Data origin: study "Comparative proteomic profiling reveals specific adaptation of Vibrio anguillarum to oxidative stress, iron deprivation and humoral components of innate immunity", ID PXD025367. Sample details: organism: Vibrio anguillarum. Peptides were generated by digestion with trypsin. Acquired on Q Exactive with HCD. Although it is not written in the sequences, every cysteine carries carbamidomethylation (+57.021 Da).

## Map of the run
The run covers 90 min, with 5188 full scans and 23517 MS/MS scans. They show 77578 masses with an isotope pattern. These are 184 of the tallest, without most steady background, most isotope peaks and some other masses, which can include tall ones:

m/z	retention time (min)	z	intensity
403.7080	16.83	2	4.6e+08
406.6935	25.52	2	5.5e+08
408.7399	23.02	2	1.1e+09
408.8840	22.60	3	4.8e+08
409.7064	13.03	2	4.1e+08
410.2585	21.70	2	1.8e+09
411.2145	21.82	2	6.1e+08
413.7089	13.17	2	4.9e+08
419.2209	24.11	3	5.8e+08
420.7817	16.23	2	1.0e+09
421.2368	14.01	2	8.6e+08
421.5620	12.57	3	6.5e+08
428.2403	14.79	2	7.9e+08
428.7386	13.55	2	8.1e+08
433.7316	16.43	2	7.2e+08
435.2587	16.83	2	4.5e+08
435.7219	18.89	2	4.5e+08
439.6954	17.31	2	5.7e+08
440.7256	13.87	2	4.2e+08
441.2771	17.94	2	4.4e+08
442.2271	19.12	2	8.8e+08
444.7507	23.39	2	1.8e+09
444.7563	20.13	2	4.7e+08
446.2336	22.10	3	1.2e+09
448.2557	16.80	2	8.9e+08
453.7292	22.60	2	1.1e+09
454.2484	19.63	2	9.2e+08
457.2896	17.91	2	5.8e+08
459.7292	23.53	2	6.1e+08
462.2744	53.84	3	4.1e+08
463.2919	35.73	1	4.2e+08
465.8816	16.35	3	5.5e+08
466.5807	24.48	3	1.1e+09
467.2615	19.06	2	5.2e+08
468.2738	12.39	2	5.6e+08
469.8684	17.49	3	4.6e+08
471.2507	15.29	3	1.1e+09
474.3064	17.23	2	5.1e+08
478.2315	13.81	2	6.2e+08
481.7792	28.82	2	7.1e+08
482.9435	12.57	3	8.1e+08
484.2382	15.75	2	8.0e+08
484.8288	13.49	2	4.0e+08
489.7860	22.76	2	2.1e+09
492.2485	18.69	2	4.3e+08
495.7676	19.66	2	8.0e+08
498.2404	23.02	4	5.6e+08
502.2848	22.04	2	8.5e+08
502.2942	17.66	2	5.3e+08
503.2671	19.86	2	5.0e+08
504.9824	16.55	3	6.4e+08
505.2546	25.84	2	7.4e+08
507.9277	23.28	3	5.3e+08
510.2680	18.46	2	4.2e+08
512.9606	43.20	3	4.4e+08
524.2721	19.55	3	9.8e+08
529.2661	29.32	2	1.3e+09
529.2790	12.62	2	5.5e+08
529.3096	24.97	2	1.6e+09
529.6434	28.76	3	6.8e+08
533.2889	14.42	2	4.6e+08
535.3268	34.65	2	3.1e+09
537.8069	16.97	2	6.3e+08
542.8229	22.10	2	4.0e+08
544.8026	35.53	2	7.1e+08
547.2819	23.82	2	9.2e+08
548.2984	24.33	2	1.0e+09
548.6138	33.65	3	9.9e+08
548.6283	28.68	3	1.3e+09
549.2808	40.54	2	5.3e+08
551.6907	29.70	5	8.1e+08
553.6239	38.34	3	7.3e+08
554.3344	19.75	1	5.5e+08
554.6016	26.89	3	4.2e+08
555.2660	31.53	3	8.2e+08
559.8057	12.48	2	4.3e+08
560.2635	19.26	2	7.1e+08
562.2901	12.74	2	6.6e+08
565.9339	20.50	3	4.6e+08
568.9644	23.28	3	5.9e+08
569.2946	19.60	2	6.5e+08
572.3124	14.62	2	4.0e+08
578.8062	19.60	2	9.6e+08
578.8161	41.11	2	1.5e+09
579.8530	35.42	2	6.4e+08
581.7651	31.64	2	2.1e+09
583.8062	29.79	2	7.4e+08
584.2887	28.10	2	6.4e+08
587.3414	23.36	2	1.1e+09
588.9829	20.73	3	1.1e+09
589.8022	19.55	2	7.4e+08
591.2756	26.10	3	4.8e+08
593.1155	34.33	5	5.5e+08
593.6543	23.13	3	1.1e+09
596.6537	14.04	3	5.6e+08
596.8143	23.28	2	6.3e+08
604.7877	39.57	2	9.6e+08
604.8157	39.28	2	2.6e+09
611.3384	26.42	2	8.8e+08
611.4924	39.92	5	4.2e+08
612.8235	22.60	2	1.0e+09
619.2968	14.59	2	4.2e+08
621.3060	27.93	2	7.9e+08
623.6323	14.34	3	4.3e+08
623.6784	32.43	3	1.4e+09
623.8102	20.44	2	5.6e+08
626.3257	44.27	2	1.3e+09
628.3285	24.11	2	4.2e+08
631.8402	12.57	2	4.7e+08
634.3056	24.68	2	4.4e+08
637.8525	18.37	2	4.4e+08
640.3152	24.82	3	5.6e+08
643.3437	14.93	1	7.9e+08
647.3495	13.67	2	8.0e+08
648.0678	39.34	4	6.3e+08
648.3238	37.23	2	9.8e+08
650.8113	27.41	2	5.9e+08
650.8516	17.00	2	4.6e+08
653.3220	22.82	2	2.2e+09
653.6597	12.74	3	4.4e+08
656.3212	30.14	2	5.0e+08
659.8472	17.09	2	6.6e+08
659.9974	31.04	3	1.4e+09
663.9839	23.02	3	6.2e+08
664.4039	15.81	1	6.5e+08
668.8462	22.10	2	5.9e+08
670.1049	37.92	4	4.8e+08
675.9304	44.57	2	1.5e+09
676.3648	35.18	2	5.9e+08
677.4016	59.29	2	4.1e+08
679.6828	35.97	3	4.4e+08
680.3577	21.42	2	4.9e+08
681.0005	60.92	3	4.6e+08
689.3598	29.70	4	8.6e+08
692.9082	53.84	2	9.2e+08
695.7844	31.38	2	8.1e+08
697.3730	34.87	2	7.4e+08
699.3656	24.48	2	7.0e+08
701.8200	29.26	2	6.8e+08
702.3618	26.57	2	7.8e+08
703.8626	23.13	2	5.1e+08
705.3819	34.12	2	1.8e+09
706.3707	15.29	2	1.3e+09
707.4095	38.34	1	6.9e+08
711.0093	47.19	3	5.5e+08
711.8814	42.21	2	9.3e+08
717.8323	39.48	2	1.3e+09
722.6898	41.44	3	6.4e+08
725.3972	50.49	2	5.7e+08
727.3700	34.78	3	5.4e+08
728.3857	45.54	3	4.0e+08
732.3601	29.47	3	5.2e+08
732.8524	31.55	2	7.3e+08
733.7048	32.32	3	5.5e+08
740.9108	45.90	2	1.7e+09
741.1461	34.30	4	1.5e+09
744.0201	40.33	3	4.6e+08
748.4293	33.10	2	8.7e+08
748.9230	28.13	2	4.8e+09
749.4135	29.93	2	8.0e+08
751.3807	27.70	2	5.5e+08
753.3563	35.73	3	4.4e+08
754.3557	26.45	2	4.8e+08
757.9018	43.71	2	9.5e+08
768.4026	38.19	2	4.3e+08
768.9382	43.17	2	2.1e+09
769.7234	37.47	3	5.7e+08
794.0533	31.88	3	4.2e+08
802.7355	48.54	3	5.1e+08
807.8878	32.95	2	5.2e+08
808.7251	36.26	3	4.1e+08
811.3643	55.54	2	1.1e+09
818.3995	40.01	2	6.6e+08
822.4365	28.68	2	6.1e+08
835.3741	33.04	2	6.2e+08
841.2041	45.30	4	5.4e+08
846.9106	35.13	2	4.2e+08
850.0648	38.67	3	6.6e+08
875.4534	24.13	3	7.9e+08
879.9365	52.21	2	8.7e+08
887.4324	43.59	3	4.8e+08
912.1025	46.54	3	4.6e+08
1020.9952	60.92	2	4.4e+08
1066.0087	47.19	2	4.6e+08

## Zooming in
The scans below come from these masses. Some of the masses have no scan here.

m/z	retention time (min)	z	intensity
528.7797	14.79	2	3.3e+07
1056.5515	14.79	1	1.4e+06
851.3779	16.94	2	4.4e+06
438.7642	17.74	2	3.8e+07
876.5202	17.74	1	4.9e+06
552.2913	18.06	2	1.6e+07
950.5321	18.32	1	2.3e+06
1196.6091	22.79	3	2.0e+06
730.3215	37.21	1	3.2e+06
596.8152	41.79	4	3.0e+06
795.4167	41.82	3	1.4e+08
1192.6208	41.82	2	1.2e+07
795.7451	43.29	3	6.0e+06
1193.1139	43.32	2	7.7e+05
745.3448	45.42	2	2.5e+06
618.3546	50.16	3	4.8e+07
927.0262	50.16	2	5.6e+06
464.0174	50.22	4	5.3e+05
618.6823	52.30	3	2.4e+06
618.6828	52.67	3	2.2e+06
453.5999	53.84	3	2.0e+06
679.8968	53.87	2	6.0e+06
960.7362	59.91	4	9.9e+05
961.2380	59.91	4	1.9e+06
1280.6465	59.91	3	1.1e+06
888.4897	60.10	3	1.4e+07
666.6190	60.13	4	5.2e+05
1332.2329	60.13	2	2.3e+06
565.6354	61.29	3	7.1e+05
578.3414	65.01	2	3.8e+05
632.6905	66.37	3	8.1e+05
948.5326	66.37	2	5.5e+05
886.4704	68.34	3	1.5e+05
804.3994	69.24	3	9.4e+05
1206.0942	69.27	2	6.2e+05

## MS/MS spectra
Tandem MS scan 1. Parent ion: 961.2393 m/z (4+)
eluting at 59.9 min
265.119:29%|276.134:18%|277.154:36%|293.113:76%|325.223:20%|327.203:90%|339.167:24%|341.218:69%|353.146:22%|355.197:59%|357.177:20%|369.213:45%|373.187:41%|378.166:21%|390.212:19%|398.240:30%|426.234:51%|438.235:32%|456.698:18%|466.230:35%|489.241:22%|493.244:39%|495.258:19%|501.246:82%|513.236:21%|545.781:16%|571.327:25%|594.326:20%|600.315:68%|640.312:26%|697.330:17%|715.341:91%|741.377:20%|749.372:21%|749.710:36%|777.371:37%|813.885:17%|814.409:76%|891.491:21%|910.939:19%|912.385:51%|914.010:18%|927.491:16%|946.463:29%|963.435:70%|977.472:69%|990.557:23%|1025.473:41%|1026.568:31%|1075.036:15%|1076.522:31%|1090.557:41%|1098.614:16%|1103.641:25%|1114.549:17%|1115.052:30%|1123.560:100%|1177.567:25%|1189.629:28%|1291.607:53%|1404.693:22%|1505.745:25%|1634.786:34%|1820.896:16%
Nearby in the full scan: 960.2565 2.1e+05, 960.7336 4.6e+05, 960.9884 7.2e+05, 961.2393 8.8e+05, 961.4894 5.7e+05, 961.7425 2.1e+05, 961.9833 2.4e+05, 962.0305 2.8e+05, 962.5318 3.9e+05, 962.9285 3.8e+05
Peak labels:
| m/z | ion |
|---|---|
| 355.197 | PSGI internal |
| 373.187 | PQF internal |
| 378.166 | DVY internal |
| 426.234 | PSGIA internal |
| 493.244 | y5 |
| 501.246 | PQFQ internal |
| 600.315 | PQFQV internal |
| 640.312 | y6 |
| 715.341 | PQFQVD internal |
| 749.372 | y22+++ |
| 749.710 | y22+++ isotope |
| 777.371 | y7 |
| 910.939 | y17++ |
| 927.491 | b8 |
| 946.463 | y18++ |
| 963.435 | y9 |
| 1026.568 | b9 |
| 1075.036 | y21++ |
| 1076.522 | y10 |
| 1114.549 | y22-H2O++ |
| 1115.052 | y22-NH3++ |
| 1123.560 | y22++ |
| 1177.567 | y11 |
| 1189.629 | b10 |
| 1291.607 | y12 |
| 1404.693 | y13 |
| 1505.745 | y14 |
| 1634.786 | y15 |
| 1820.896 | y17 |
Interpretation: LVPQFQVDVYIYEPSGIASVETLNTLGEHFSGMAK with an M+2 precursor
Assignment confidence: very strong

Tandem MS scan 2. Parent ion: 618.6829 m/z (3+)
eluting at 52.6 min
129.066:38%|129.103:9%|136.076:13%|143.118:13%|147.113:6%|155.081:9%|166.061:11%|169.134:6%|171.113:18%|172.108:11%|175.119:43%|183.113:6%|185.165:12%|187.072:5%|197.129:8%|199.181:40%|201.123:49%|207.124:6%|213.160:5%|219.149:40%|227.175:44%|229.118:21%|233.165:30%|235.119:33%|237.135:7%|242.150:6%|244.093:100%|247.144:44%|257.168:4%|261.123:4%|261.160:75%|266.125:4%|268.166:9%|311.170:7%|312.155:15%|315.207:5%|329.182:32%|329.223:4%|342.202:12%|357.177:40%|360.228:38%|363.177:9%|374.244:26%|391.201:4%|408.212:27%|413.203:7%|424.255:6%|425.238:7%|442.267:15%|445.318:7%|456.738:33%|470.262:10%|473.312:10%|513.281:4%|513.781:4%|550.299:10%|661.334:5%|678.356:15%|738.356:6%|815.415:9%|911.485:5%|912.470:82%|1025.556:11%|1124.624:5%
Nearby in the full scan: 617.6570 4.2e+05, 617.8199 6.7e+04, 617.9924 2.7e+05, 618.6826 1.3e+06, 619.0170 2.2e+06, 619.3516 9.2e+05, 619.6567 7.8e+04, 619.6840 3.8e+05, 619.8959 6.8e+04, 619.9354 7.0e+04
Peak labels:
| m/z | ion |
|---|---|
| 129.066 | b2 |
| 175.119 | y1 |
| 244.093 | b3 |
| 329.182 | a4 |
| 342.202 | DIL internal |
| 357.177 | b4 |
| 360.228 | IFV internal |
| 363.177 | PHQ internal |
| 374.244 | LIF internal |
| 408.212 | y6++ |
| 442.267 | a5 |
| 456.738 | y7++ |
| 470.262 | b5 |
| 473.312 | LIFV internal |
| 513.281 | y8++ |
| 513.781 | y8++ isotope |
| 550.299 | y4 |
| 661.334 | y5-NH3 |
| 678.356 | y5 |
| 738.356 | PHQFIN(deam) internal |
| 815.415 | y6 |
| 912.470 | y7 |
| 1025.556 | y8 |
| 1124.624 | y9 |
Interpretation: GADILIFVIPHQFIN(deam)R
Assignment confidence: strong

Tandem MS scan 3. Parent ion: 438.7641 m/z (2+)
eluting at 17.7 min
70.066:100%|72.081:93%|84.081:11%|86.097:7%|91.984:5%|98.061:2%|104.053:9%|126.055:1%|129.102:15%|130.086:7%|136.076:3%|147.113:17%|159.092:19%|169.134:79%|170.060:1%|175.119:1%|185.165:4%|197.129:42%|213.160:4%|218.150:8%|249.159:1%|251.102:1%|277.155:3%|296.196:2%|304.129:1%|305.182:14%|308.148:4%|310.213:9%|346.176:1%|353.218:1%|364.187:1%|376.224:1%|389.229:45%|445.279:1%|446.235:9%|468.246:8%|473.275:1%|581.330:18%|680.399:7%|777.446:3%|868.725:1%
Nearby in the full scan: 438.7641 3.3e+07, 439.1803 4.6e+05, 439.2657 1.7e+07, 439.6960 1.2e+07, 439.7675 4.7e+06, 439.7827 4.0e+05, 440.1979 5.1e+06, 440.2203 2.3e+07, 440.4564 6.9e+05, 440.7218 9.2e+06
Peak labels:
| m/z | ion |
|---|---|
| 70.066 | Imm-P |
| 72.081 | Imm-V |
| 84.081 | Imm-K-NH3 |
| 86.097 | Imm-L/I |
| 129.102 | y1-H2O |
| 130.086 | y1-NH3 |
| 136.076 | Imm-Y |
| 147.113 | y1 |
| 169.134 | a2 |
| 185.165 | VL-CO internal |
| 197.129 | b2 |
| 213.160 | VL internal |
| 218.150 | y2 |
| 249.159 | LY-CO internal |
| 251.102 | YS internal |
| 277.155 | LY internal |
| 296.196 | b3 |
| 305.182 | y3 |
| 310.213 | PVL internal |
| 346.176 | LYS-H2O internal |
| 364.187 | LYS internal |
| 376.224 | VLY internal |
| 389.229 | y7++ |
| 468.246 | y4 |
| 473.275 | PVLY internal |
| 581.330 | y5 |
| 680.399 | y6 |
| 777.446 | y7 |
Interpretation: VPVLYSAK
Assignment confidence: very strong

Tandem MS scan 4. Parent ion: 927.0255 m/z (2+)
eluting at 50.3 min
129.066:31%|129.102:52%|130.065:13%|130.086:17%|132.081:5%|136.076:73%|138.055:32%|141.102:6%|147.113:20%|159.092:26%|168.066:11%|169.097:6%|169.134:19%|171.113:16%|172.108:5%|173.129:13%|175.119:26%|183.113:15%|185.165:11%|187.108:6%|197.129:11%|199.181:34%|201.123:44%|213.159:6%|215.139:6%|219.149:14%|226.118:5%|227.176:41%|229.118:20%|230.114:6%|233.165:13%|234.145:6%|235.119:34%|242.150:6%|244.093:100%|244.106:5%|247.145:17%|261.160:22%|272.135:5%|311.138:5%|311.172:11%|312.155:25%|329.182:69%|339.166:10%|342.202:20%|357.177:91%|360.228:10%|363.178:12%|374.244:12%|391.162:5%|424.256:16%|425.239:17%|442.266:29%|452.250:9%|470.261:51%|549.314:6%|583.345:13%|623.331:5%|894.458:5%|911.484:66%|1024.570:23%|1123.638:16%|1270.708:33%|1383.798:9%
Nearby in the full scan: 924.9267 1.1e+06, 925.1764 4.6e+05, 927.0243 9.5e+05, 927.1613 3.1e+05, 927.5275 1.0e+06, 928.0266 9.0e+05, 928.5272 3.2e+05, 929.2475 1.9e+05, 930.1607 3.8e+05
Compared with scan 2, the neutral mass is about 0.99 Da lighter. Recurring here: scan 2's b2, b3, b4, b5 and y1. Moved by the same mass: scan 2's y4 to 549.314, y7 to 911.484, y8 to 1024.570, y9 to 1123.638.
Peak labels:
| m/z | ion |
|---|---|
| 129.066 | b2 |
| 175.119 | y1 |
| 244.093 | b3 |
| 272.135 | y2-NH3 |
| 329.182 | a4 |
| 339.166 | b4-H2O |
| 342.202 | DIL internal |
| 357.177 | b4 |
| 360.228 | IFV internal |
| 363.178 | PHQ internal |
| 374.244 | LIF internal |
| 442.266 | a5 |
| 452.250 | b5-H2O |
| 470.261 | b5 |
| 549.314 | y4 |
| 583.345 | b6 |
| 623.331 | PHQFI internal |
| 894.458 | y7-NH3 |
| 911.484 | y7 |
| 1024.570 | y8 |
| 1123.638 | y9 |
| 1270.708 | y10 |
| 1383.798 | y11 |
Interpretation: GADILIFVIPHQFINR
Assignment confidence: very strong

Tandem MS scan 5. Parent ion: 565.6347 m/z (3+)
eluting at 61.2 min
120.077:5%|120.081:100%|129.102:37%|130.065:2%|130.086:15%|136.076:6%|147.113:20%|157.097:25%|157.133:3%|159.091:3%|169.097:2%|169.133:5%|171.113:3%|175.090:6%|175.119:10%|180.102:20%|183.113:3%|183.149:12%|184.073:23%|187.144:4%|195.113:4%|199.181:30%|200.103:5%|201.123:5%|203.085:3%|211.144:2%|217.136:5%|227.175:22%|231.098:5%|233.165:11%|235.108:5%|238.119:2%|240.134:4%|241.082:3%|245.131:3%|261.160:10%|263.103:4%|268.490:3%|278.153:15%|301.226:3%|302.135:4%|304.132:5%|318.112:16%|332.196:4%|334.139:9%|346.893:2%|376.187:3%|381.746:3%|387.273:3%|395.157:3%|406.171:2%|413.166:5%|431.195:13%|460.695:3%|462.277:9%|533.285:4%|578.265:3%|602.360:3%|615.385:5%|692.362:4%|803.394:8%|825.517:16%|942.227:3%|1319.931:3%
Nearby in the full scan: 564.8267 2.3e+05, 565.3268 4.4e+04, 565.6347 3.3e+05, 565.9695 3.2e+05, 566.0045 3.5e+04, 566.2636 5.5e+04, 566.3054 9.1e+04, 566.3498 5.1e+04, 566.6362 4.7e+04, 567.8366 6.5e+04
Peak labels: no assignments
Interpretation: no peptide assigned

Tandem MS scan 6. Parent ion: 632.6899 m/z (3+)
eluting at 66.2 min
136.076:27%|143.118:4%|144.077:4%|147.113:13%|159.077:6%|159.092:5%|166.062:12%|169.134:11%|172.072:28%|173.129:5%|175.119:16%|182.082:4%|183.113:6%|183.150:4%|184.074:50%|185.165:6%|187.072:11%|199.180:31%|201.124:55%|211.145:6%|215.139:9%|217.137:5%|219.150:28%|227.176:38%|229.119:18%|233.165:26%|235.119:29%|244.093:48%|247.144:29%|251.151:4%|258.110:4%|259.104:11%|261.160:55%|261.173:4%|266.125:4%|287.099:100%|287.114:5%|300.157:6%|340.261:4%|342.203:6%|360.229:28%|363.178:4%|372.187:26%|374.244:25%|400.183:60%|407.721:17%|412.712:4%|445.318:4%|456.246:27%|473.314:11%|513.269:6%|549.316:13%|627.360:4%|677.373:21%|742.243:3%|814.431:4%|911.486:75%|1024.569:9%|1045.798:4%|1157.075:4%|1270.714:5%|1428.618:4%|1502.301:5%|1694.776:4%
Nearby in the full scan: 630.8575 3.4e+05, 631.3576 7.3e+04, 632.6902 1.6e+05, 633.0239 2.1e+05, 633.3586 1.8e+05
Compared with scan 4, the neutral mass is about 43.01 Da heavier. The peaks in common include that scan's y1, y4, y7, y8 and y10. Shifted by that mass: scan 4's b2 to 172.072, b3 to 287.099, b4 to 400.183, b5 to 513.269.
Peak labels:
| m/z | ion |
|---|---|
| 144.077 | a2 |
| 172.072 | b2 |
| 175.119 | y1 |
| 259.104 | a3 |
| 287.099 | b3 |
| 300.157 | ADI internal |
| 340.261 | ILI internal |
| 342.203 | DIL internal |
| 360.229 | IFV internal |
| 363.178 | PHQ internal |
| 372.187 | a4 |
| 374.244 | LIF internal |
| 400.183 | b4 |
| 407.721 | y6++ |
| 456.246 | y7++ |
| 473.314 | LIFV internal |
| 513.269 | b5 |
| 549.316 | y4 |
| 677.373 | y5 |
| 814.431 | y6 |
| 911.486 | y7 |
| 1024.569 | y8 |
| 1270.714 | y10 |
Interpretation: (carb)-GADILIFVIPHQFINR
Assignment confidence: strong

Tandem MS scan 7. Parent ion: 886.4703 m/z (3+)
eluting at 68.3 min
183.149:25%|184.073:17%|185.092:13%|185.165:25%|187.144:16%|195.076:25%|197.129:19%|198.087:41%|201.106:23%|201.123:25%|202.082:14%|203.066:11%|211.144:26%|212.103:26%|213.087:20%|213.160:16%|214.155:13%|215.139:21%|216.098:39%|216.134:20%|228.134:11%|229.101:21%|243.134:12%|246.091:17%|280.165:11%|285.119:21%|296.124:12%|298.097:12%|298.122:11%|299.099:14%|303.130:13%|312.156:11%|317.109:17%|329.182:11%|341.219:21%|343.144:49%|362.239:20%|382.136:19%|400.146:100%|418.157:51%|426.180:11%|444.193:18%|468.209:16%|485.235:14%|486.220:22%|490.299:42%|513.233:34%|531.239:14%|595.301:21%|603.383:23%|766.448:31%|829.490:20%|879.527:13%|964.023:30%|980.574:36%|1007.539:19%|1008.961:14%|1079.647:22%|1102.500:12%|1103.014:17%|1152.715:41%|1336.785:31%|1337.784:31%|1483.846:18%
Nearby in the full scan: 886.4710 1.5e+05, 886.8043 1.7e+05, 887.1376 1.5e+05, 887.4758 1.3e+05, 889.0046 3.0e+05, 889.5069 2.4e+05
Peak labels:
| m/z | ion |
|---|---|
| 198.087 | GAS-H2O internal |
| 203.066 | b2 |
| 216.098 | GAS internal |
| 285.119 | SNT-H2O internal |
| 299.099 | b3-H2O |
| 303.130 | SNT internal |
| 317.109 | b3 |
| 329.182 | NTL internal |
| 343.144 | PMN internal |
| 362.239 | y3 |
| 400.146 | b4-H2O |
| 418.157 | b4 |
| 444.193 | PMNT internal |
| 490.299 | y5 |
| 513.233 | b5-H2O |
| 531.239 | b5 |
| 603.383 | y6 |
| 766.448 | y7 |
| 879.527 | y8 |
| 964.023 | y18++ |
| 980.574 | y9 |
| 1007.539 | y19++ |
| 1079.647 | y10 |
| 1336.785 | y13 |
| 1337.784 | y13 isotope |
| 1483.846 | y14 |
Interpretation: DSNTLLSPMNTFGSLVTLYLGASKK
Assignment confidence: very strong

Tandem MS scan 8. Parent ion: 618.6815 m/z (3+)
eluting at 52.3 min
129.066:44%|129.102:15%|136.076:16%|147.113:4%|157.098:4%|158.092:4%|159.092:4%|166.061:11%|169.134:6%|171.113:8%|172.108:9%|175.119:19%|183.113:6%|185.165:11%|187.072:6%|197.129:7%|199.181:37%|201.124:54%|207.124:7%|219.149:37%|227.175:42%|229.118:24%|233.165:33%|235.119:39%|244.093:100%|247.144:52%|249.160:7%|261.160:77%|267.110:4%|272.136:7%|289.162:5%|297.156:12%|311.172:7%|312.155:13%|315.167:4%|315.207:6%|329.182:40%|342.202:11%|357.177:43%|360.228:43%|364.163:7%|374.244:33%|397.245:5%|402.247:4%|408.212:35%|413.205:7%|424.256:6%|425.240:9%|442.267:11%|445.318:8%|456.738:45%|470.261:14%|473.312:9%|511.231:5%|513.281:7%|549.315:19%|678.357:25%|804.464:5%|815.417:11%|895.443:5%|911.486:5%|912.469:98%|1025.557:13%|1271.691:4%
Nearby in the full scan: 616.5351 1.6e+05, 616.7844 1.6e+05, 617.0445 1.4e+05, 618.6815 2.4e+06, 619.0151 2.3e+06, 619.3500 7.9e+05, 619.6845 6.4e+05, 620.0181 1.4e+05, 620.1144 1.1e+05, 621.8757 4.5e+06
The same precursor as scan 2 and at about the same time. A modification may sit on another residue here, which would move the fragments between the two sites. Recurring here: that scan's y1, y5, y6, y6++, y7, y7++, y8 and y8++.
Peak labels:
| m/z | ion |
|---|---|
| 129.066 | b2 |
| 158.092 | y1-NH3 |
| 175.119 | y1 |
| 244.093 | b3 |
| 272.136 | y2-NH3 |
| 289.162 | y2 |
| 329.182 | a4 |
| 342.202 | DIL internal |
| 357.177 | b4 |
| 360.228 | IFV internal |
| 364.163 | PHQ(deam) internal |
| 374.244 | LIF internal |
| 402.247 | y3 |
| 408.212 | y6++ |
| 442.267 | a5 |
| 456.738 | y7++ |
| 470.261 | b5 |
| 473.312 | LIFV internal |
| 511.231 | PHQ(deam)F internal |
| 513.281 | y8++ |
| 549.315 | y4 |
| 678.357 | y5 |
| 815.417 | y6 |
| 895.443 | y7-NH3 |
| 912.469 | y7 |
| 1025.557 | y8 |
| 1271.691 | y10 |
Interpretation: GADILIFVIPHQ(deam)FINR
Assignment confidence: very strong

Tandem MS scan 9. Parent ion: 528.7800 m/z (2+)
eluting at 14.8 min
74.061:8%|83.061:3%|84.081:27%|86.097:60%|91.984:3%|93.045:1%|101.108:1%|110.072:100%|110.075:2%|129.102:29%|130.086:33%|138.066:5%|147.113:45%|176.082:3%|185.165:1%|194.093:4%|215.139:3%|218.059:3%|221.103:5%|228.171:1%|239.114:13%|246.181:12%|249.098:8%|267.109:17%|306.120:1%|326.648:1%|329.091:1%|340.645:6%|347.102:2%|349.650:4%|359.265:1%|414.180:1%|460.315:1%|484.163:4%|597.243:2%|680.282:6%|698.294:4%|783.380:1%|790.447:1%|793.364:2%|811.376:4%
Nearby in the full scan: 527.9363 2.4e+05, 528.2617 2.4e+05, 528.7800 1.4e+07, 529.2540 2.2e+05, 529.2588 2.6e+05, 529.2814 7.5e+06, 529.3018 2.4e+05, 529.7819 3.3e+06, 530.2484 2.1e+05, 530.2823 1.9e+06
Peak labels:
| m/z | ion |
|---|---|
| 74.061 | Imm-T |
| 84.081 | Imm-K-NH3 |
| 86.097 | Imm-L/I |
| 101.108 | Imm-K |
| 110.072 | Imm-H |
| 129.102 | y1-H2O |
| 130.086 | y1-NH3 |
| 147.113 | y1 |
| 215.139 | LT internal |
| 218.059 | GC internal |
| 228.171 | y2-H2O |
| 239.114 | a2 |
| 246.181 | y2 |
| 249.098 | b2-H2O |
| 267.109 | b2 |
| 306.120 | b3-H2O |
| 329.091 | EGC-H2O internal |
| 340.645 | b6-H2O++ |
| 347.102 | EGC internal |
| 349.650 | b6++ |
| 359.265 | y3 |
| 460.315 | y4 |
| 484.163 | b4 |
| 597.243 | b5 |
| 680.282 | b6-H2O |
| 698.294 | b6 |
| 783.380 | a7 |
| 790.447 | y7 |
| 793.364 | b7-H2O |
| 811.376 | b7 |
Interpretation: HEGCLTLVK
Assignment confidence: very strong

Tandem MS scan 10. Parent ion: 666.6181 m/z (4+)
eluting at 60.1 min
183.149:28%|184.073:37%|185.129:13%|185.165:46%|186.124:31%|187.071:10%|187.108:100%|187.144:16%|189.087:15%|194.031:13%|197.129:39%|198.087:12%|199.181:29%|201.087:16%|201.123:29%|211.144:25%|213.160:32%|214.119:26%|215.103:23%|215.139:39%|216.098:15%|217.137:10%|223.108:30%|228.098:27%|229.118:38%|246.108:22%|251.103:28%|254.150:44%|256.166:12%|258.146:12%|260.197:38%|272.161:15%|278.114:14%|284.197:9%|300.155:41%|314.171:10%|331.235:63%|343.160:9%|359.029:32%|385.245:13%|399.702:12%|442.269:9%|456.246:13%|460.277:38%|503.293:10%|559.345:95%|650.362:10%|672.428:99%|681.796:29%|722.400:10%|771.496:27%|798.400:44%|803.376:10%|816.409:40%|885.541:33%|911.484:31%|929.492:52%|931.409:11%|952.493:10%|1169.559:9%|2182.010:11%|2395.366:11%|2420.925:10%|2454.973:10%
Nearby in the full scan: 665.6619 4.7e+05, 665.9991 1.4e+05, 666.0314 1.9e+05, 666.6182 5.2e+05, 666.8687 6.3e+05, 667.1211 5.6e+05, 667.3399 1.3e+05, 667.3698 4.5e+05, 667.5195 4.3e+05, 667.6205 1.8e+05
Peak labels:
| m/z | ion |
|---|---|
| 183.149 | a2 |
| 198.087 | SGA-H2O internal |
| 211.144 | b2 |
| 216.098 | SGA internal |
| 228.098 | GTS-H2O internal |
| 246.108 | GTS internal |
| 254.150 | GLT-H2O internal |
| 260.197 | y2 |
| 272.161 | GLT internal |
| 284.197 | LIG internal |
| 300.155 | VEA internal |
| 314.171 | EAL internal |
| 331.235 | y3 |
| 343.160 | PGTS internal |
| 385.245 | TLIG internal |
| 442.269 | y4-H2O |
| 456.246 | b5 |
| 460.277 | y4 |
| 559.345 | y5 |
| 672.428 | y6 |
| 771.496 | y7 |
| 798.400 | b9-H2O |
| 816.409 | b9 |
| 885.541 | y8 |
| 911.484 | b10-H2O |
| 929.492 | b10 |
Interpretation: LPGTSTSATLIGLTSGASYNVIVEALK
Assignment confidence: strong

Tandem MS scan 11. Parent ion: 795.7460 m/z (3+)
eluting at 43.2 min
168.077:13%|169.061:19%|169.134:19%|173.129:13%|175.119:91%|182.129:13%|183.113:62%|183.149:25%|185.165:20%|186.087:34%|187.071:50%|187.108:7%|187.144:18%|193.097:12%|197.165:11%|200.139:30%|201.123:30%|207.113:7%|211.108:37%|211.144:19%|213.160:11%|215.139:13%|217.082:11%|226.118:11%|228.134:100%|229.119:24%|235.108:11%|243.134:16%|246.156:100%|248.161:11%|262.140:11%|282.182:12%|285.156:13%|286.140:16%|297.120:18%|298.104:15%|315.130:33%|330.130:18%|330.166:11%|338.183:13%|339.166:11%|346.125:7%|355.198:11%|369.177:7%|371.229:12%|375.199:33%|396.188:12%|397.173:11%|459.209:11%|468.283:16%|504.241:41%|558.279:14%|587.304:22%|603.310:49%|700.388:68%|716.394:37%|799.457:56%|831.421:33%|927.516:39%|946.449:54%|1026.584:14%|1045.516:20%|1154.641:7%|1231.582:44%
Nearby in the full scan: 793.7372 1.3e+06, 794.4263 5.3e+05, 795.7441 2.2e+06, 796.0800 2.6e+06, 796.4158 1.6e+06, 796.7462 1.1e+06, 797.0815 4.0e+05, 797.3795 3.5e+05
Peak labels:
| m/z | ion |
|---|---|
| 169.061 | GE-H2O internal |
| 175.119 | y1 |
| 185.165 | LV-CO internal |
| 186.087 | QG internal |
| 187.071 | GE internal |
| 200.139 | VQ-CO internal |
| 201.123 | DL-CO internal |
| 213.160 | LV internal |
| 215.139 | LE-CO internal |
| 217.082 | TD internal |
| 228.134 | VQ internal |
| 229.119 | DL internal |
| 243.134 | LE internal |
| 246.156 | y2 |
| 285.156 | VQG internal |
| 286.140 | GEV internal |
| 297.120 | QGE-H2O internal |
| 315.130 | QGE internal |
| 330.130 | VDD internal |
| 330.166 | TDL internal |
| 346.125 | ETD internal |
| 371.229 | b3 |
| 375.199 | y3 |
| 459.209 | LETD internal |
| 504.241 | y4 |
| 587.304 | b5 |
| 603.310 | y5 |
| 700.388 | b6 |
| 716.394 | y6 |
| 799.457 | b7 |
| 831.421 | y7 |
| 927.516 | b8 |
| 946.449 | y8 |
| 1026.584 | b9 |
| 1045.516 | y9 |
| 1154.641 | b10 |
| 1231.582 | y11 |
Interpretation: KLETDLVQVQGEVDDIVQ(deam)EAR
Assignment confidence: very strong

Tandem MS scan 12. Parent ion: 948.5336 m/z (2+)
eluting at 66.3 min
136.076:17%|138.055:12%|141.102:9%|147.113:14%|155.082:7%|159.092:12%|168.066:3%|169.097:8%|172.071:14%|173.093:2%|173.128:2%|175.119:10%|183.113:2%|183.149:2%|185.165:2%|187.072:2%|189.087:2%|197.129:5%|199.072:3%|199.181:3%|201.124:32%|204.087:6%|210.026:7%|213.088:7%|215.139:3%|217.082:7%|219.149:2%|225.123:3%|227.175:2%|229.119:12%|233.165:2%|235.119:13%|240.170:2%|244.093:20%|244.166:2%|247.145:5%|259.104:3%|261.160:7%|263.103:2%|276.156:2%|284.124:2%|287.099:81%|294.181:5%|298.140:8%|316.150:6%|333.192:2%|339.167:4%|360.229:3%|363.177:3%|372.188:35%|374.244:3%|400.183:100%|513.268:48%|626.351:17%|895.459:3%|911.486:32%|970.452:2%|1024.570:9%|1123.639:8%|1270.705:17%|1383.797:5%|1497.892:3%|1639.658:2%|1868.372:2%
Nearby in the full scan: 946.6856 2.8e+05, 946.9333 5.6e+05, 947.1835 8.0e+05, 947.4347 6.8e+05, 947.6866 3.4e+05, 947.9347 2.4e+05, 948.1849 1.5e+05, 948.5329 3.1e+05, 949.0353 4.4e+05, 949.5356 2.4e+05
Same neutral mass as scan 6, in a different charge state and at about the same time. Recurring here: that scan's b2, b3, b4, b5, y1, y7, y8 and y10.
Peak labels:
| m/z | ion |
|---|---|
| 172.071 | b2 |
| 175.119 | y1 |
| 187.072 | AD internal |
| 199.181 | IL-CO internal |
| 201.124 | DI-CO internal |
| 219.149 | FV-CO internal |
| 227.175 | IL internal |
| 229.119 | DI internal |
| 233.165 | IF-CO internal |
| 235.119 | PH internal |
| 247.145 | FV internal |
| 259.104 | a3 |
| 261.160 | IF internal |
| 287.099 | b3 |
| 360.229 | IFV internal |
| 363.177 | PHQ internal |
| 372.188 | a4 |
| 374.244 | LIF internal |
| 400.183 | b4 |
| 513.268 | b5 |
| 626.351 | b6 |
| 911.486 | y7 |
| 1024.570 | y8 |
| 1123.639 | y9 |
| 1270.705 | y10 |
| 1383.797 | y11 |
Interpretation: (carb)-GADILIFVIPHQFINR
Assignment confidence: strong

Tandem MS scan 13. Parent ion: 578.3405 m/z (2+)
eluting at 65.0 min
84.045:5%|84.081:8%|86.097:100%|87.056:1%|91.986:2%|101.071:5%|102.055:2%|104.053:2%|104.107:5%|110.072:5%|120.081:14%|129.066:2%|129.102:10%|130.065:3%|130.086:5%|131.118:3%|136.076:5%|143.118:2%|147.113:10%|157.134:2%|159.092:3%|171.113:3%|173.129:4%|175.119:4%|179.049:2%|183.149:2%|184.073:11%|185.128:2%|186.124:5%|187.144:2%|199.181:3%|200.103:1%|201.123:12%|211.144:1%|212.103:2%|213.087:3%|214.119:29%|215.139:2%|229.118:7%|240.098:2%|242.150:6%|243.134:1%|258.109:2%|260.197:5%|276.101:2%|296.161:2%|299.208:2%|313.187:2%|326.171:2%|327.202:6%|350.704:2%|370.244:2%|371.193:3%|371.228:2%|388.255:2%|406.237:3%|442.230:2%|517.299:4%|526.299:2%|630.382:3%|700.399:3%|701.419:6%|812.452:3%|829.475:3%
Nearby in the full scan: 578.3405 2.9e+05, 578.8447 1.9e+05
Peak labels:
| m/z | ion |
|---|---|
| 84.045 | Imm-E-H2O |
| 84.081 | Imm-K-NH3 |
| 86.097 | Imm-L/I |
| 101.071 | Imm-Q |
| 102.055 | Imm-E |
| 129.102 | y1-H2O |
| 130.086 | y1-NH3 |
| 147.113 | y1 |
| 157.134 | AI-CO internal |
| 185.128 | AI internal |
| 186.124 | a2 |
| 200.103 | QA internal |
| 214.119 | b2 |
| 215.139 | IE-CO internal |
| 240.098 | EQ-H2O internal |
| 242.150 | LQ internal |
| 243.134 | IE internal |
| 258.109 | EQ internal |
| 260.197 | y2 |
| 299.208 | a3 |
| 313.187 | LQA internal |
| 327.202 | b3 |
| 370.244 | y3-H2O |
| 371.193 | IEQ internal |
| 371.228 | y3-NH3 |
| 388.255 | y3 |
| 406.237 | y7-H2O++ |
| 442.230 | QAIE internal |
| 517.299 | y4 |
| 526.299 | b5 |
| 630.382 | y5 |
| 701.419 | y6 |
| 812.452 | y7-NH3 |
| 829.475 | y7 |
Interpretation: (carb)-GLLQAIEQLK
Assignment confidence: strong

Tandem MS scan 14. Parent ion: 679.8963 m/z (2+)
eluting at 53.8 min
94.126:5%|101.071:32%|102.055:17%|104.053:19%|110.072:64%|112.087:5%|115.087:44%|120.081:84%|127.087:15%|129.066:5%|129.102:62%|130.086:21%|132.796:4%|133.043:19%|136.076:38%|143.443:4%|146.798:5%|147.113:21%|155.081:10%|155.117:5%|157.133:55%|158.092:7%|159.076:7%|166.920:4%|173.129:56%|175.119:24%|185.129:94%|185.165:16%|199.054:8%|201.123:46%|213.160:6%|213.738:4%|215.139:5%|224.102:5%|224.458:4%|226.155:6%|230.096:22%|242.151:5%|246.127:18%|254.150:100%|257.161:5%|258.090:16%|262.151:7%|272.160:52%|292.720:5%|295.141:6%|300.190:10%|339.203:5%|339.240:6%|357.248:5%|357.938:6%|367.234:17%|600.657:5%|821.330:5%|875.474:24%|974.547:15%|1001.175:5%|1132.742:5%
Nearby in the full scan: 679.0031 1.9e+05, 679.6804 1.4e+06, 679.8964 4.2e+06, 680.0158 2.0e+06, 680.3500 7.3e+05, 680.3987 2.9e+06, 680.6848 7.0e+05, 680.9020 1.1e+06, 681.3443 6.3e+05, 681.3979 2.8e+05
Peak labels:
| m/z | ion |
|---|---|
| 101.071 | Imm-Q |
| 104.053 | Imm-M |
| 112.087 | Imm-R-NH3 |
| 157.133 | a2 |
| 158.092 | y1-NH3 |
| 175.119 | y1 |
| 185.129 | b2 |
| 254.150 | b3-H2O |
| 262.151 | y2 |
| 272.160 | b3 |
| 300.190 | SLV internal |
| 367.234 | b4-H2O |
| 875.474 | y8 |
| 974.547 | y9 |
Interpretation: LASLVGMLQALSR
Assignment confidence: very strong

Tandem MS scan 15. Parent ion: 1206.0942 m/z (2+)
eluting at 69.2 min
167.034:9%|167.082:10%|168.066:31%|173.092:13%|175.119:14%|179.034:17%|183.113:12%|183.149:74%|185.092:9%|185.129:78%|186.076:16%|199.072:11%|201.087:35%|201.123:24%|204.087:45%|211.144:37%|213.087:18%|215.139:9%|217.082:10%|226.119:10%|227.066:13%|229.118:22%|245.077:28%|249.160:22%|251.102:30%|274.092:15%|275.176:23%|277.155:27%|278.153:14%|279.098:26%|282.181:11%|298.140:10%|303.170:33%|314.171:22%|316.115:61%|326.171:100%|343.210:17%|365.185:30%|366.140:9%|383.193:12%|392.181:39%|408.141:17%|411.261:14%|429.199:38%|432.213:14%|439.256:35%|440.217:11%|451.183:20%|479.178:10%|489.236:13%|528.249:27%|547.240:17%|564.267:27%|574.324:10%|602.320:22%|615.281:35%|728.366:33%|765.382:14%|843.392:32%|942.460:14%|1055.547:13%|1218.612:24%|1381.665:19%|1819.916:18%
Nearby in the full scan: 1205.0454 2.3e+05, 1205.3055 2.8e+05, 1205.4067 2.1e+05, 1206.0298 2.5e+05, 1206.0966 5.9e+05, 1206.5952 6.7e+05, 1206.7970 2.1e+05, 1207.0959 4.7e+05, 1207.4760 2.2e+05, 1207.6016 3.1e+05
Peak labels:
| m/z | ion |
|---|---|
| 185.129 | b2 |
| 278.153 | y2 |
| 314.171 | b3 |
| 316.115 | AED internal |
| 326.171 | PID internal |
| 365.185 | y3 |
| 392.181 | DLY internal |
| 408.141 | EDY internal |
| 429.199 | b4 |
| 439.256 | PIDL internal |
| 440.217 | LYY internal |
| 479.178 | AEDY internal |
| 489.236 | DYPI internal |
| 528.249 | y4 |
| 602.320 | PIDLY internal |
| 615.281 | y5 |
| 728.366 | y6 |
| 765.382 | PIDLYY internal |
| 843.392 | y7 |
| 942.460 | y8 |
| 1055.547 | y9 |
| 1218.612 | y10 |
| 1381.665 | y11 |
| 1819.916 | y15 |
Interpretation: LAEDYPIDLYYLVDLSYSMK
Assignment confidence: very strong

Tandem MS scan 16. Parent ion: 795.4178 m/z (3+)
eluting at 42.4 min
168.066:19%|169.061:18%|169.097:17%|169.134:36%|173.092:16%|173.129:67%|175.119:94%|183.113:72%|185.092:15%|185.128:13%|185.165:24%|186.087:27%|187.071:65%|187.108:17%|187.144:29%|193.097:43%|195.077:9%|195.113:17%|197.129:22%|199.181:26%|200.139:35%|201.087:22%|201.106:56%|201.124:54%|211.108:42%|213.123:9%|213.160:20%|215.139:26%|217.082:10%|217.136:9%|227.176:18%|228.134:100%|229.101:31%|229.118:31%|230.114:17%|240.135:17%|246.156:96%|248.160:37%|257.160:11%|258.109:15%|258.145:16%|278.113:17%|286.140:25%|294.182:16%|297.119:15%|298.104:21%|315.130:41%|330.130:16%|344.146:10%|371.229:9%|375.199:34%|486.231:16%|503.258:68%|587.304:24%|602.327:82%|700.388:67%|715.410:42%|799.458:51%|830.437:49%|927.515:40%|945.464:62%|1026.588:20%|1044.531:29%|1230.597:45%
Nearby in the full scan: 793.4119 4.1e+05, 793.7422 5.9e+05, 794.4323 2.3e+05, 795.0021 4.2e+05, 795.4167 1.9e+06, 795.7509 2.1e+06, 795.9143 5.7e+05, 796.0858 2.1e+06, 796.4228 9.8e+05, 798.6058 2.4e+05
Against scan 11, this peptide measures about 0.98 Da lighter. The peaks in common include scan 11's b5, b6, b7, b8, b9, y1, y2 and y3. Shifted by that mass: scan 11's y4 to 503.258, y5 to 602.327, y6 to 715.410, y7 to 830.437, y8 to 945.464.
Peak labels:
| m/z | ion |
|---|---|
| 175.119 | y1 |
| 246.156 | y2 |
| 286.140 | GEV internal |
| 297.119 | QGE-H2O internal |
| 315.130 | QGE internal |
| 330.130 | VDD internal |
| 344.146 | EVD internal |
| 371.229 | b3 |
| 375.199 | y3 |
| 486.231 | y4-NH3 |
| 503.258 | y4 |
| 587.304 | b5 |
| 602.327 | y5 |
| 700.388 | b6 |
| 715.410 | y6 |
| 799.458 | b7 |
| 830.437 | y7 |
| 927.515 | b8 |
| 945.464 | y8 |
| 1026.588 | b9 |
| 1044.531 | y9 |
| 1230.597 | y11 |
Interpretation: KLETDLVQVQGEVDDIVQEAR
Assignment confidence: very strong

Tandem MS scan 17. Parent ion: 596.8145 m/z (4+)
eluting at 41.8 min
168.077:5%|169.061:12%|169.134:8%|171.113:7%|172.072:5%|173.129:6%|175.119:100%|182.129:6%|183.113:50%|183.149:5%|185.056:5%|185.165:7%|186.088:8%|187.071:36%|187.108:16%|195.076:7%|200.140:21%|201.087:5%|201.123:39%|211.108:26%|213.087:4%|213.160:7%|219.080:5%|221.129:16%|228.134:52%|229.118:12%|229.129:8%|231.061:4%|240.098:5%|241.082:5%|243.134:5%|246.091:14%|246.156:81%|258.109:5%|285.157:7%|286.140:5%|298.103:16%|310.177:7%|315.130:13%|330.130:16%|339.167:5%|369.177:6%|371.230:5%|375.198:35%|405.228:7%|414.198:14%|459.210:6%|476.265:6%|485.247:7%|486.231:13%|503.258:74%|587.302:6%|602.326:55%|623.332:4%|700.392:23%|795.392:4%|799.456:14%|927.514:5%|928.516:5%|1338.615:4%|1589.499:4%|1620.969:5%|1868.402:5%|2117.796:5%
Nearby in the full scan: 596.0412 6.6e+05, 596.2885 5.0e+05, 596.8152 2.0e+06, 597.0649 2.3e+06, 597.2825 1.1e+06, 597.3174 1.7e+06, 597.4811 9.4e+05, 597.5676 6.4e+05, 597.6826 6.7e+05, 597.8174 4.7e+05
The same neutral mass as scan 16, in a different charge state. The peaks in common include scan 16's b6, b7, b8, y1, y2, y3, y4 and y5.
Peak labels:
| m/z | ion |
|---|---|
| 169.061 | GE-H2O internal |
| 175.119 | y1 |
| 185.165 | LV-CO internal |
| 186.088 | QG internal |
| 187.071 | GE internal |
| 200.140 | VQ-CO internal |
| 201.087 | EA internal |
| 201.123 | DL-CO internal |
| 213.160 | LV internal |
| 228.134 | VQ internal |
| 229.118 | DL internal |
| 229.129 | y2-NH3 |
| 231.061 | DD internal |
| 240.098 | QE-H2O internal |
| 243.134 | LE internal |
| 246.156 | y2 |
| 258.109 | QE internal |
| 285.157 | VQG internal |
| 286.140 | GEV internal |
| 315.130 | QGE internal |
| 330.130 | VDD internal |
| 371.230 | b3 |
| 375.198 | y3 |
| 414.198 | VQGE internal |
| 459.210 | LETD internal |
| 485.247 | y4-H2O |
| 486.231 | y4-NH3 |
| 503.258 | y4 |
| 587.302 | b5 |
| 602.326 | y5 |
| 700.392 | b6 |
| 799.456 | b7 |
| 927.514 | b8 |
| 928.516 | b8 isotope |
Interpretation: KLETDLVQVQGEVDDIVQEAR
Assignment confidence: very strong

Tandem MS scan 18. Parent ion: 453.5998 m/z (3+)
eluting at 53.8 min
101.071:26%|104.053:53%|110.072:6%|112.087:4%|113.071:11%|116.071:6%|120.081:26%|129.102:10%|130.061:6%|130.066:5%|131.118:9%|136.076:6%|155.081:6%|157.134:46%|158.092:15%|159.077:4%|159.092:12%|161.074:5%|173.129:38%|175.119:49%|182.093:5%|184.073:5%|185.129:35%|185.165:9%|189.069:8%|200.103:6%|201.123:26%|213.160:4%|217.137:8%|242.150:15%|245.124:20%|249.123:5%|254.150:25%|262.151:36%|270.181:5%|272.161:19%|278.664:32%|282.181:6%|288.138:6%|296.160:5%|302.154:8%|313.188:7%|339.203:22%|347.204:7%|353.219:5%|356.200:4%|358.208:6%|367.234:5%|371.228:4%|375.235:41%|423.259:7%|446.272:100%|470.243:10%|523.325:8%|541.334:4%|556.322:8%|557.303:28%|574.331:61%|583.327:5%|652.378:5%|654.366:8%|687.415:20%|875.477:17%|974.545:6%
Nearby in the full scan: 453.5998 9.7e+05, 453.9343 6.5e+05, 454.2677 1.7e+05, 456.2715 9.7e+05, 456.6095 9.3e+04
The same neutral mass as scan 14, at another charge and at about the same time. The peaks in common include that scan's b2, b3, y1, y2, y8 and y9.
Peak labels:
| m/z | ion |
|---|---|
| 101.071 | Imm-Q |
| 104.053 | Imm-M |
| 112.087 | Imm-R-NH3 |
| 157.134 | a2 |
| 158.092 | y1-NH3 |
| 159.077 | AS internal |
| 161.074 | GM-CO internal |
| 173.129 | SL-CO internal |
| 175.119 | y1 |
| 185.129 | b2 |
| 185.165 | LV-CO internal |
| 189.069 | GM internal |
| 200.103 | QA internal |
| 201.123 | SL internal |
| 213.160 | LV internal |
| 242.150 | LQ internal |
| 245.124 | y2-NH3 |
| 254.150 | b3-H2O |
| 262.151 | y2 |
| 270.181 | LVG internal |
| 272.161 | b3 |
| 278.664 | y5-H2O++ |
| 288.138 | VGM internal |
| 302.154 | GML internal |
| 313.188 | LQA internal |
| 358.208 | y3-NH3 |
| 367.234 | b4-H2O |
| 371.228 | ASLV internal |
| 375.235 | y3 |
| 446.272 | y4 |
| 523.325 | b6-H2O |
| 541.334 | b6 |
| 556.322 | y5-H2O |
| 557.303 | y5-NH3 |
| 574.331 | y5 |
| 654.366 | b7-H2O |
| 687.415 | y6 |
| 875.477 | y8 |
| 974.545 | y9 |
Interpretation: LASLVGMLQALSR
Assignment confidence: very strong

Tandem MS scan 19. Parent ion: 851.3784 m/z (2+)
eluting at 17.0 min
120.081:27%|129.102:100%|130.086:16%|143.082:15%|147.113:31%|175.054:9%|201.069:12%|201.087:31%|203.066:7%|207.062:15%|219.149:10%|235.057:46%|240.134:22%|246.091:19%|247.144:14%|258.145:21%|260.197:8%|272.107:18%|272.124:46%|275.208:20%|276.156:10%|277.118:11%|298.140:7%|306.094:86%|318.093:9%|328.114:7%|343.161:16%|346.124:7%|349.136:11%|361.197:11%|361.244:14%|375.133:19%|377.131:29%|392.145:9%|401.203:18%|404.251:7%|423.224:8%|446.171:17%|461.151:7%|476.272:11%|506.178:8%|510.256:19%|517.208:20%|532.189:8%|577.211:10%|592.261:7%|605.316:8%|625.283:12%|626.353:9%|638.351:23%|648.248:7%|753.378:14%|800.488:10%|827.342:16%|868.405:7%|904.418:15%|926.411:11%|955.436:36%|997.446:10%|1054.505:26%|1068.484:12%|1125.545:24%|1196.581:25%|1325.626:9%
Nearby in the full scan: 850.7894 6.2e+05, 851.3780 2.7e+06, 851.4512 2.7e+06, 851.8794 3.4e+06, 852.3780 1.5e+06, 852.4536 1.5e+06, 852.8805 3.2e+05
Peak labels: no assignments
Interpretation: unassigned

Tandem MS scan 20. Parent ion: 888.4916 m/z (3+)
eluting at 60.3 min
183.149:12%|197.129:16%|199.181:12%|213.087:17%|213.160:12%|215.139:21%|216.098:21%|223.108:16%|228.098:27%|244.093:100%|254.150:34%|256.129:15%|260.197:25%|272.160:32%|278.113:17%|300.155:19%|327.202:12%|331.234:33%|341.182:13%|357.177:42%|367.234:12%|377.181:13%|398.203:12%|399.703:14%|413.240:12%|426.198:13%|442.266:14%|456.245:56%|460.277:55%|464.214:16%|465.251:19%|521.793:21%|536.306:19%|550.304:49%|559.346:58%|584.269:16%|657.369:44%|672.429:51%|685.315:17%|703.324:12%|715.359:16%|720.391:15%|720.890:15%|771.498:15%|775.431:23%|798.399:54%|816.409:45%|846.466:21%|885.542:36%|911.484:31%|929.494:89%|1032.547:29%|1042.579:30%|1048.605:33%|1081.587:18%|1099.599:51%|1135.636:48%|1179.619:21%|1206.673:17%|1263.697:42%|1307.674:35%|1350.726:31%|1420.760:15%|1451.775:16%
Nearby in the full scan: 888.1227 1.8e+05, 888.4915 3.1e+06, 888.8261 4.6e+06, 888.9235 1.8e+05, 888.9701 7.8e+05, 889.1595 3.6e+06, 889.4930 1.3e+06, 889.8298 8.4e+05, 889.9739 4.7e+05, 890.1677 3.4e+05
Same neutral mass as scan 10, in a different charge state and at about the same time. Recurring here: that scan's b10, y2, y3, y4, y5, y6, y7 and y8.
Peak labels:
| m/z | ion |
|---|---|
| 183.149 | a2 |
| 197.129 | TL-H2O internal |
| 213.160 | VI internal |
| 215.139 | TL internal |
| 216.098 | SGA internal |
| 254.150 | GLT-H2O internal |
| 256.129 | PGT internal |
| 260.197 | y2 |
| 272.160 | GLT internal |
| 278.113 | YN internal |
| 300.155 | VEA internal |
| 327.202 | NVI internal |
| 331.234 | y3 |
| 377.181 | YNV internal |
| 413.240 | IVEA internal |
| 442.266 | y4-H2O |
| 456.245 | b5 |
| 460.277 | y4 |
| 464.214 | SYNV internal |
| 559.346 | y5 |
| 672.429 | y6 |
| 715.359 | b8 |
| 771.498 | y7 |
| 798.399 | b9-H2O |
| 816.409 | b9 |
| 885.542 | y8 |
| 911.484 | b10-H2O |
| 929.494 | b10 |
| 1042.579 | b11 |
| 1048.605 | y9 |
| 1081.587 | b12-H2O |
| 1099.599 | b12 |
| 1135.636 | y10 |
| 1206.673 | y11 |
| 1263.697 | y12 |
| 1350.726 | y13 |
| 1451.775 | y14 |
Interpretation: LPGTSTSATLIGLTSGASYNVIVEALK
Assignment confidence: very strong

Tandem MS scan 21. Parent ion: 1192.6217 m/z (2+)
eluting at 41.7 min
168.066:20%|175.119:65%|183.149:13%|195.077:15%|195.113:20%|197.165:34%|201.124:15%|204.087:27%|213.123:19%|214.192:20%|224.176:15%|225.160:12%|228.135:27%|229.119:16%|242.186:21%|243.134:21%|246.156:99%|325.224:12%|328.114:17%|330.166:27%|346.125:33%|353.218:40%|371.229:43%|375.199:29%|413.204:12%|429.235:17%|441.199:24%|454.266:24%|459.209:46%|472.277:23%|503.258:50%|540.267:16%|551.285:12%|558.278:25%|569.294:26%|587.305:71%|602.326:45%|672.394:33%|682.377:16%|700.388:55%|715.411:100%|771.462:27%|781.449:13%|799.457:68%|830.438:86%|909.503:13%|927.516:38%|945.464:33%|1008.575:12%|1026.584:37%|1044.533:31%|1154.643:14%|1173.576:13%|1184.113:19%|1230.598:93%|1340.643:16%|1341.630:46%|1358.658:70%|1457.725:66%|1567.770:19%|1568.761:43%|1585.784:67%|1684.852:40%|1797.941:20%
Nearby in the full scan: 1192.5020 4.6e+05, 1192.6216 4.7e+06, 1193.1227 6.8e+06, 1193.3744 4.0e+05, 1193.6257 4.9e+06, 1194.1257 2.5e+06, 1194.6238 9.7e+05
Same neutral mass as scan 17, in a different charge state and at about the same time. Shared peaks include that scan's b6, b7, b8, y1, y2, y3, y4 and y5.
Peak labels:
| m/z | ion |
|---|---|
| 175.119 | y1 |
| 201.124 | DL-CO internal |
| 214.192 | a2 |
| 224.176 | b2-H2O |
| 225.160 | b2-NH3 |
| 228.135 | VQ internal |
| 229.119 | DL internal |
| 242.186 | b2 |
| 243.134 | LE internal |
| 246.156 | y2 |
| 328.114 | ETD-H2O internal |
| 330.166 | TDL internal |
| 346.125 | ETD internal |
| 353.218 | b3-H2O |
| 371.229 | b3 |
| 375.199 | y3 |
| 429.235 | TDLV internal |
| 454.266 | b4-H2O |
| 459.209 | LETD internal |
| 472.277 | b4 |
| 503.258 | y4 |
| 569.294 | b5-H2O |
| 587.305 | b5 |
| 602.326 | y5 |
| 672.394 | a6 |
| 682.377 | b6-H2O |
| 700.388 | b6 |
| 715.411 | y6 |
| 771.462 | a7 |
| 781.449 | b7-H2O |
| 799.457 | b7 |
| 830.438 | y7 |
| 909.503 | b8-H2O |
| 927.516 | b8 |
| 945.464 | y8 |
| 1008.575 | b9-H2O |
| 1026.584 | b9 |
| 1044.533 | y9 |
| 1154.643 | b10 |
| 1173.576 | y10 |
| 1184.113 | parent-NH3++ |
| 1230.598 | y11 |
| 1340.643 | y12-H2O |
| 1341.630 | y12-NH3 |
| 1358.658 | y12 |
| 1457.725 | y13 |
| 1567.770 | y14-H2O |
| 1568.761 | y14-NH3 |
| 1585.784 | y14 |
| 1684.852 | y15 |
| 1797.941 | y16 |
Interpretation: KLETDLVQVQGEVDDIVQEAR
Assignment confidence: very strong

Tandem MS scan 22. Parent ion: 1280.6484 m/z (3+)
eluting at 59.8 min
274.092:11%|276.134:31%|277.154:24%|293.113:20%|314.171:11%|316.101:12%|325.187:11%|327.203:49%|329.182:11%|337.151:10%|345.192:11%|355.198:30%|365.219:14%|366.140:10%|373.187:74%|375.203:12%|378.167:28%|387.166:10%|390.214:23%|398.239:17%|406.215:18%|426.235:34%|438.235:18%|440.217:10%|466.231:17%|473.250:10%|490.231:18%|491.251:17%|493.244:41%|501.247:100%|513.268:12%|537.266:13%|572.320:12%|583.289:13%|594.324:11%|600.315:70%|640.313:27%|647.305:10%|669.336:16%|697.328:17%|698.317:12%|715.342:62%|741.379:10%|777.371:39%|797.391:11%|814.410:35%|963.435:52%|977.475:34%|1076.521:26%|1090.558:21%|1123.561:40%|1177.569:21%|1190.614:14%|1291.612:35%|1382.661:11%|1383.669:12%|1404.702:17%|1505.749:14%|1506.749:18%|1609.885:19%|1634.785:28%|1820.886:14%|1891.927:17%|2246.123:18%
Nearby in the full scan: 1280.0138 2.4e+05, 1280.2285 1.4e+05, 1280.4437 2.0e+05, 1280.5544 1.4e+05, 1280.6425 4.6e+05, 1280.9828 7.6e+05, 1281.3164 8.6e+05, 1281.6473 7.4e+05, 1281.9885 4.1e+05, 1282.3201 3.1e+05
Peak labels:
| m/z | ion |
|---|---|
| 314.171 | VDV internal |
| 325.187 | VPQ internal |
| 329.182 | TLN internal |
| 355.198 | PSGI internal |
| 373.187 | PQF internal |
| 375.203 | FQV internal |
| 378.167 | DVY internal |
| 406.215 | y4 |
| 426.235 | PSGIA internal |
| 440.217 | YIY internal |
| 490.231 | FQVD internal |
| 491.251 | DVYI internal |
| 493.244 | y5 |
| 501.247 | PQFQ internal |
| 513.268 | PSGIAS internal |
| 600.315 | PQFQV internal |
| 640.313 | y6 |
| 715.342 | PQFQVD internal |
| 777.371 | y7 |
| 963.435 | y9 |
| 1076.521 | y10 |
| 1123.561 | y22++ |
| 1177.569 | y11 |
| 1291.612 | y12 |
| 1404.702 | y13 |
| 1505.749 | y14 |
| 1506.749 | y14 isotope |
| 1634.785 | y15 |
| 1820.886 | y17 |
| 1891.927 | y18 |
| 2246.123 | y22 |
Interpretation: LVPQFQVDVYIYEPSGIASVETLNTLGEHFSGMAK
Assignment confidence: strong

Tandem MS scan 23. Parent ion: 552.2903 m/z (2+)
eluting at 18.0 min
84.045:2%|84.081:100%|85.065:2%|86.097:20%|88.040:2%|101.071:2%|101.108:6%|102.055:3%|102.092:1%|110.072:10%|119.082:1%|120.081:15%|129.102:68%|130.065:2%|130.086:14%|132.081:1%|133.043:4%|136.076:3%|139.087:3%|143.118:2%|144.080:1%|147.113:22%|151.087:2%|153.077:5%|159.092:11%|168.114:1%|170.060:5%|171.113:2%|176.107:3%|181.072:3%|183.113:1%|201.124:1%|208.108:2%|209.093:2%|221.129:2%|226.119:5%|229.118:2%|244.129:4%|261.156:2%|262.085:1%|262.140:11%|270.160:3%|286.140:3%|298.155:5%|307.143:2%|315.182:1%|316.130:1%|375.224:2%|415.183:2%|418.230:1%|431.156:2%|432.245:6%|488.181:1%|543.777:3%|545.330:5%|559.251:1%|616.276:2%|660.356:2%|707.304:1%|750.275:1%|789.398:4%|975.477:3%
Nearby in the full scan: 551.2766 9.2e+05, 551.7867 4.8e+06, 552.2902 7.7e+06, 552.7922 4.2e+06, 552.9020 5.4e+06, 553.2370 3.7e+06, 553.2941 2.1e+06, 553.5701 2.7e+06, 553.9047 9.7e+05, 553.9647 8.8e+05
Peak labels:
| m/z | ion |
|---|---|
| 84.045 | Imm-E-H2O |
| 84.081 | Imm-K-NH3 |
| 86.097 | Imm-L/I |
| 88.040 | Imm-D |
| 101.108 | a1 |
| 102.055 | Imm-E |
| 129.102 | y1-H2O |
| 130.086 | y1-NH3 |
| 147.113 | y1 |
| 159.092 | Imm-W |
| 244.129 | y2-H2O |
| 262.140 | y2 |
| 286.140 | DIG internal |
| 298.155 | b2-NH3 |
| 315.182 | b2 |
| 375.224 | y3 |
| 415.183 | EDIG internal |
| 431.156 | WED internal |
| 432.245 | y4 |
| 543.777 | parent-NH3++ |
| 545.330 | y5 |
| 559.251 | b4 |
| 660.356 | y6 |
| 789.398 | y7 |
| 975.477 | y8 |
Interpretation: KWEDIGLDK
Assignment confidence: very strong

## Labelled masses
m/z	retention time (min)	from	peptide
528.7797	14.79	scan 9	HEGCLTLVK
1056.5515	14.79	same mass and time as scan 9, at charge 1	HEGCLTLVK
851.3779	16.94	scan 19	no label
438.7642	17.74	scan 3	VPVLYSAK
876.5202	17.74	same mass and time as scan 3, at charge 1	VPVLYSAK
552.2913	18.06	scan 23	KWEDIGLDK
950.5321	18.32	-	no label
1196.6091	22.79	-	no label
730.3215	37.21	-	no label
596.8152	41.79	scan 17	KLETDLVQVQGEVDDIVQEAR
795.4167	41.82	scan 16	KLETDLVQVQGEVDDIVQEAR
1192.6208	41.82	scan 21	KLETDLVQVQGEVDDIVQEAR
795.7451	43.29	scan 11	KLETDLVQVQGEVDDIVQ(deam)EAR
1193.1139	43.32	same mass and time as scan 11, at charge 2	KLETDLVQVQGEVDDIVQ(deam)EAR
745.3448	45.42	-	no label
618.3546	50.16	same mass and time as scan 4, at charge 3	GADILIFVIPHQFINR
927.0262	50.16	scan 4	GADILIFVIPHQFINR
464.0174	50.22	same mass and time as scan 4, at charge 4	GADILIFVIPHQFINR
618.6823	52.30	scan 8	GADILIFVIPHQ(deam)FINR
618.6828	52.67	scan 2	GADILIFVIPHQFIN(deam)R
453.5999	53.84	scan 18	LASLVGMLQALSR
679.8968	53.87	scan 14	LASLVGMLQALSR
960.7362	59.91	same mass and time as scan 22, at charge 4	LVPQFQVDVYIYEPSGIASVETLNTLGEHFSGMAK
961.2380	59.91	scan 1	LVPQFQVDVYIYEPSGIASVETLNTLGEHFSGMAK with an M+2 precursor
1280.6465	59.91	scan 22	LVPQFQVDVYIYEPSGIASVETLNTLGEHFSGMAK
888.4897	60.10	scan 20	LPGTSTSATLIGLTSGASYNVIVEALK
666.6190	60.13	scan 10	LPGTSTSATLIGLTSGASYNVIVEALK
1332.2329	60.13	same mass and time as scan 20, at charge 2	LPGTSTSATLIGLTSGASYNVIVEALK
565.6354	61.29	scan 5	no label
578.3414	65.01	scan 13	(carb)-GLLQAIEQLK
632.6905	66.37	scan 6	(carb)-GADILIFVIPHQFINR
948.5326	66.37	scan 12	(carb)-GADILIFVIPHQFINR
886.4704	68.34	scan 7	DSNTLLSPMNTFGSLVTLYLGASKK
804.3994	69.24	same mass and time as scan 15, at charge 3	LAEDYPIDLYYLVDLSYSMK
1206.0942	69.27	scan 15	LAEDYPIDLYYLVDLSYSMK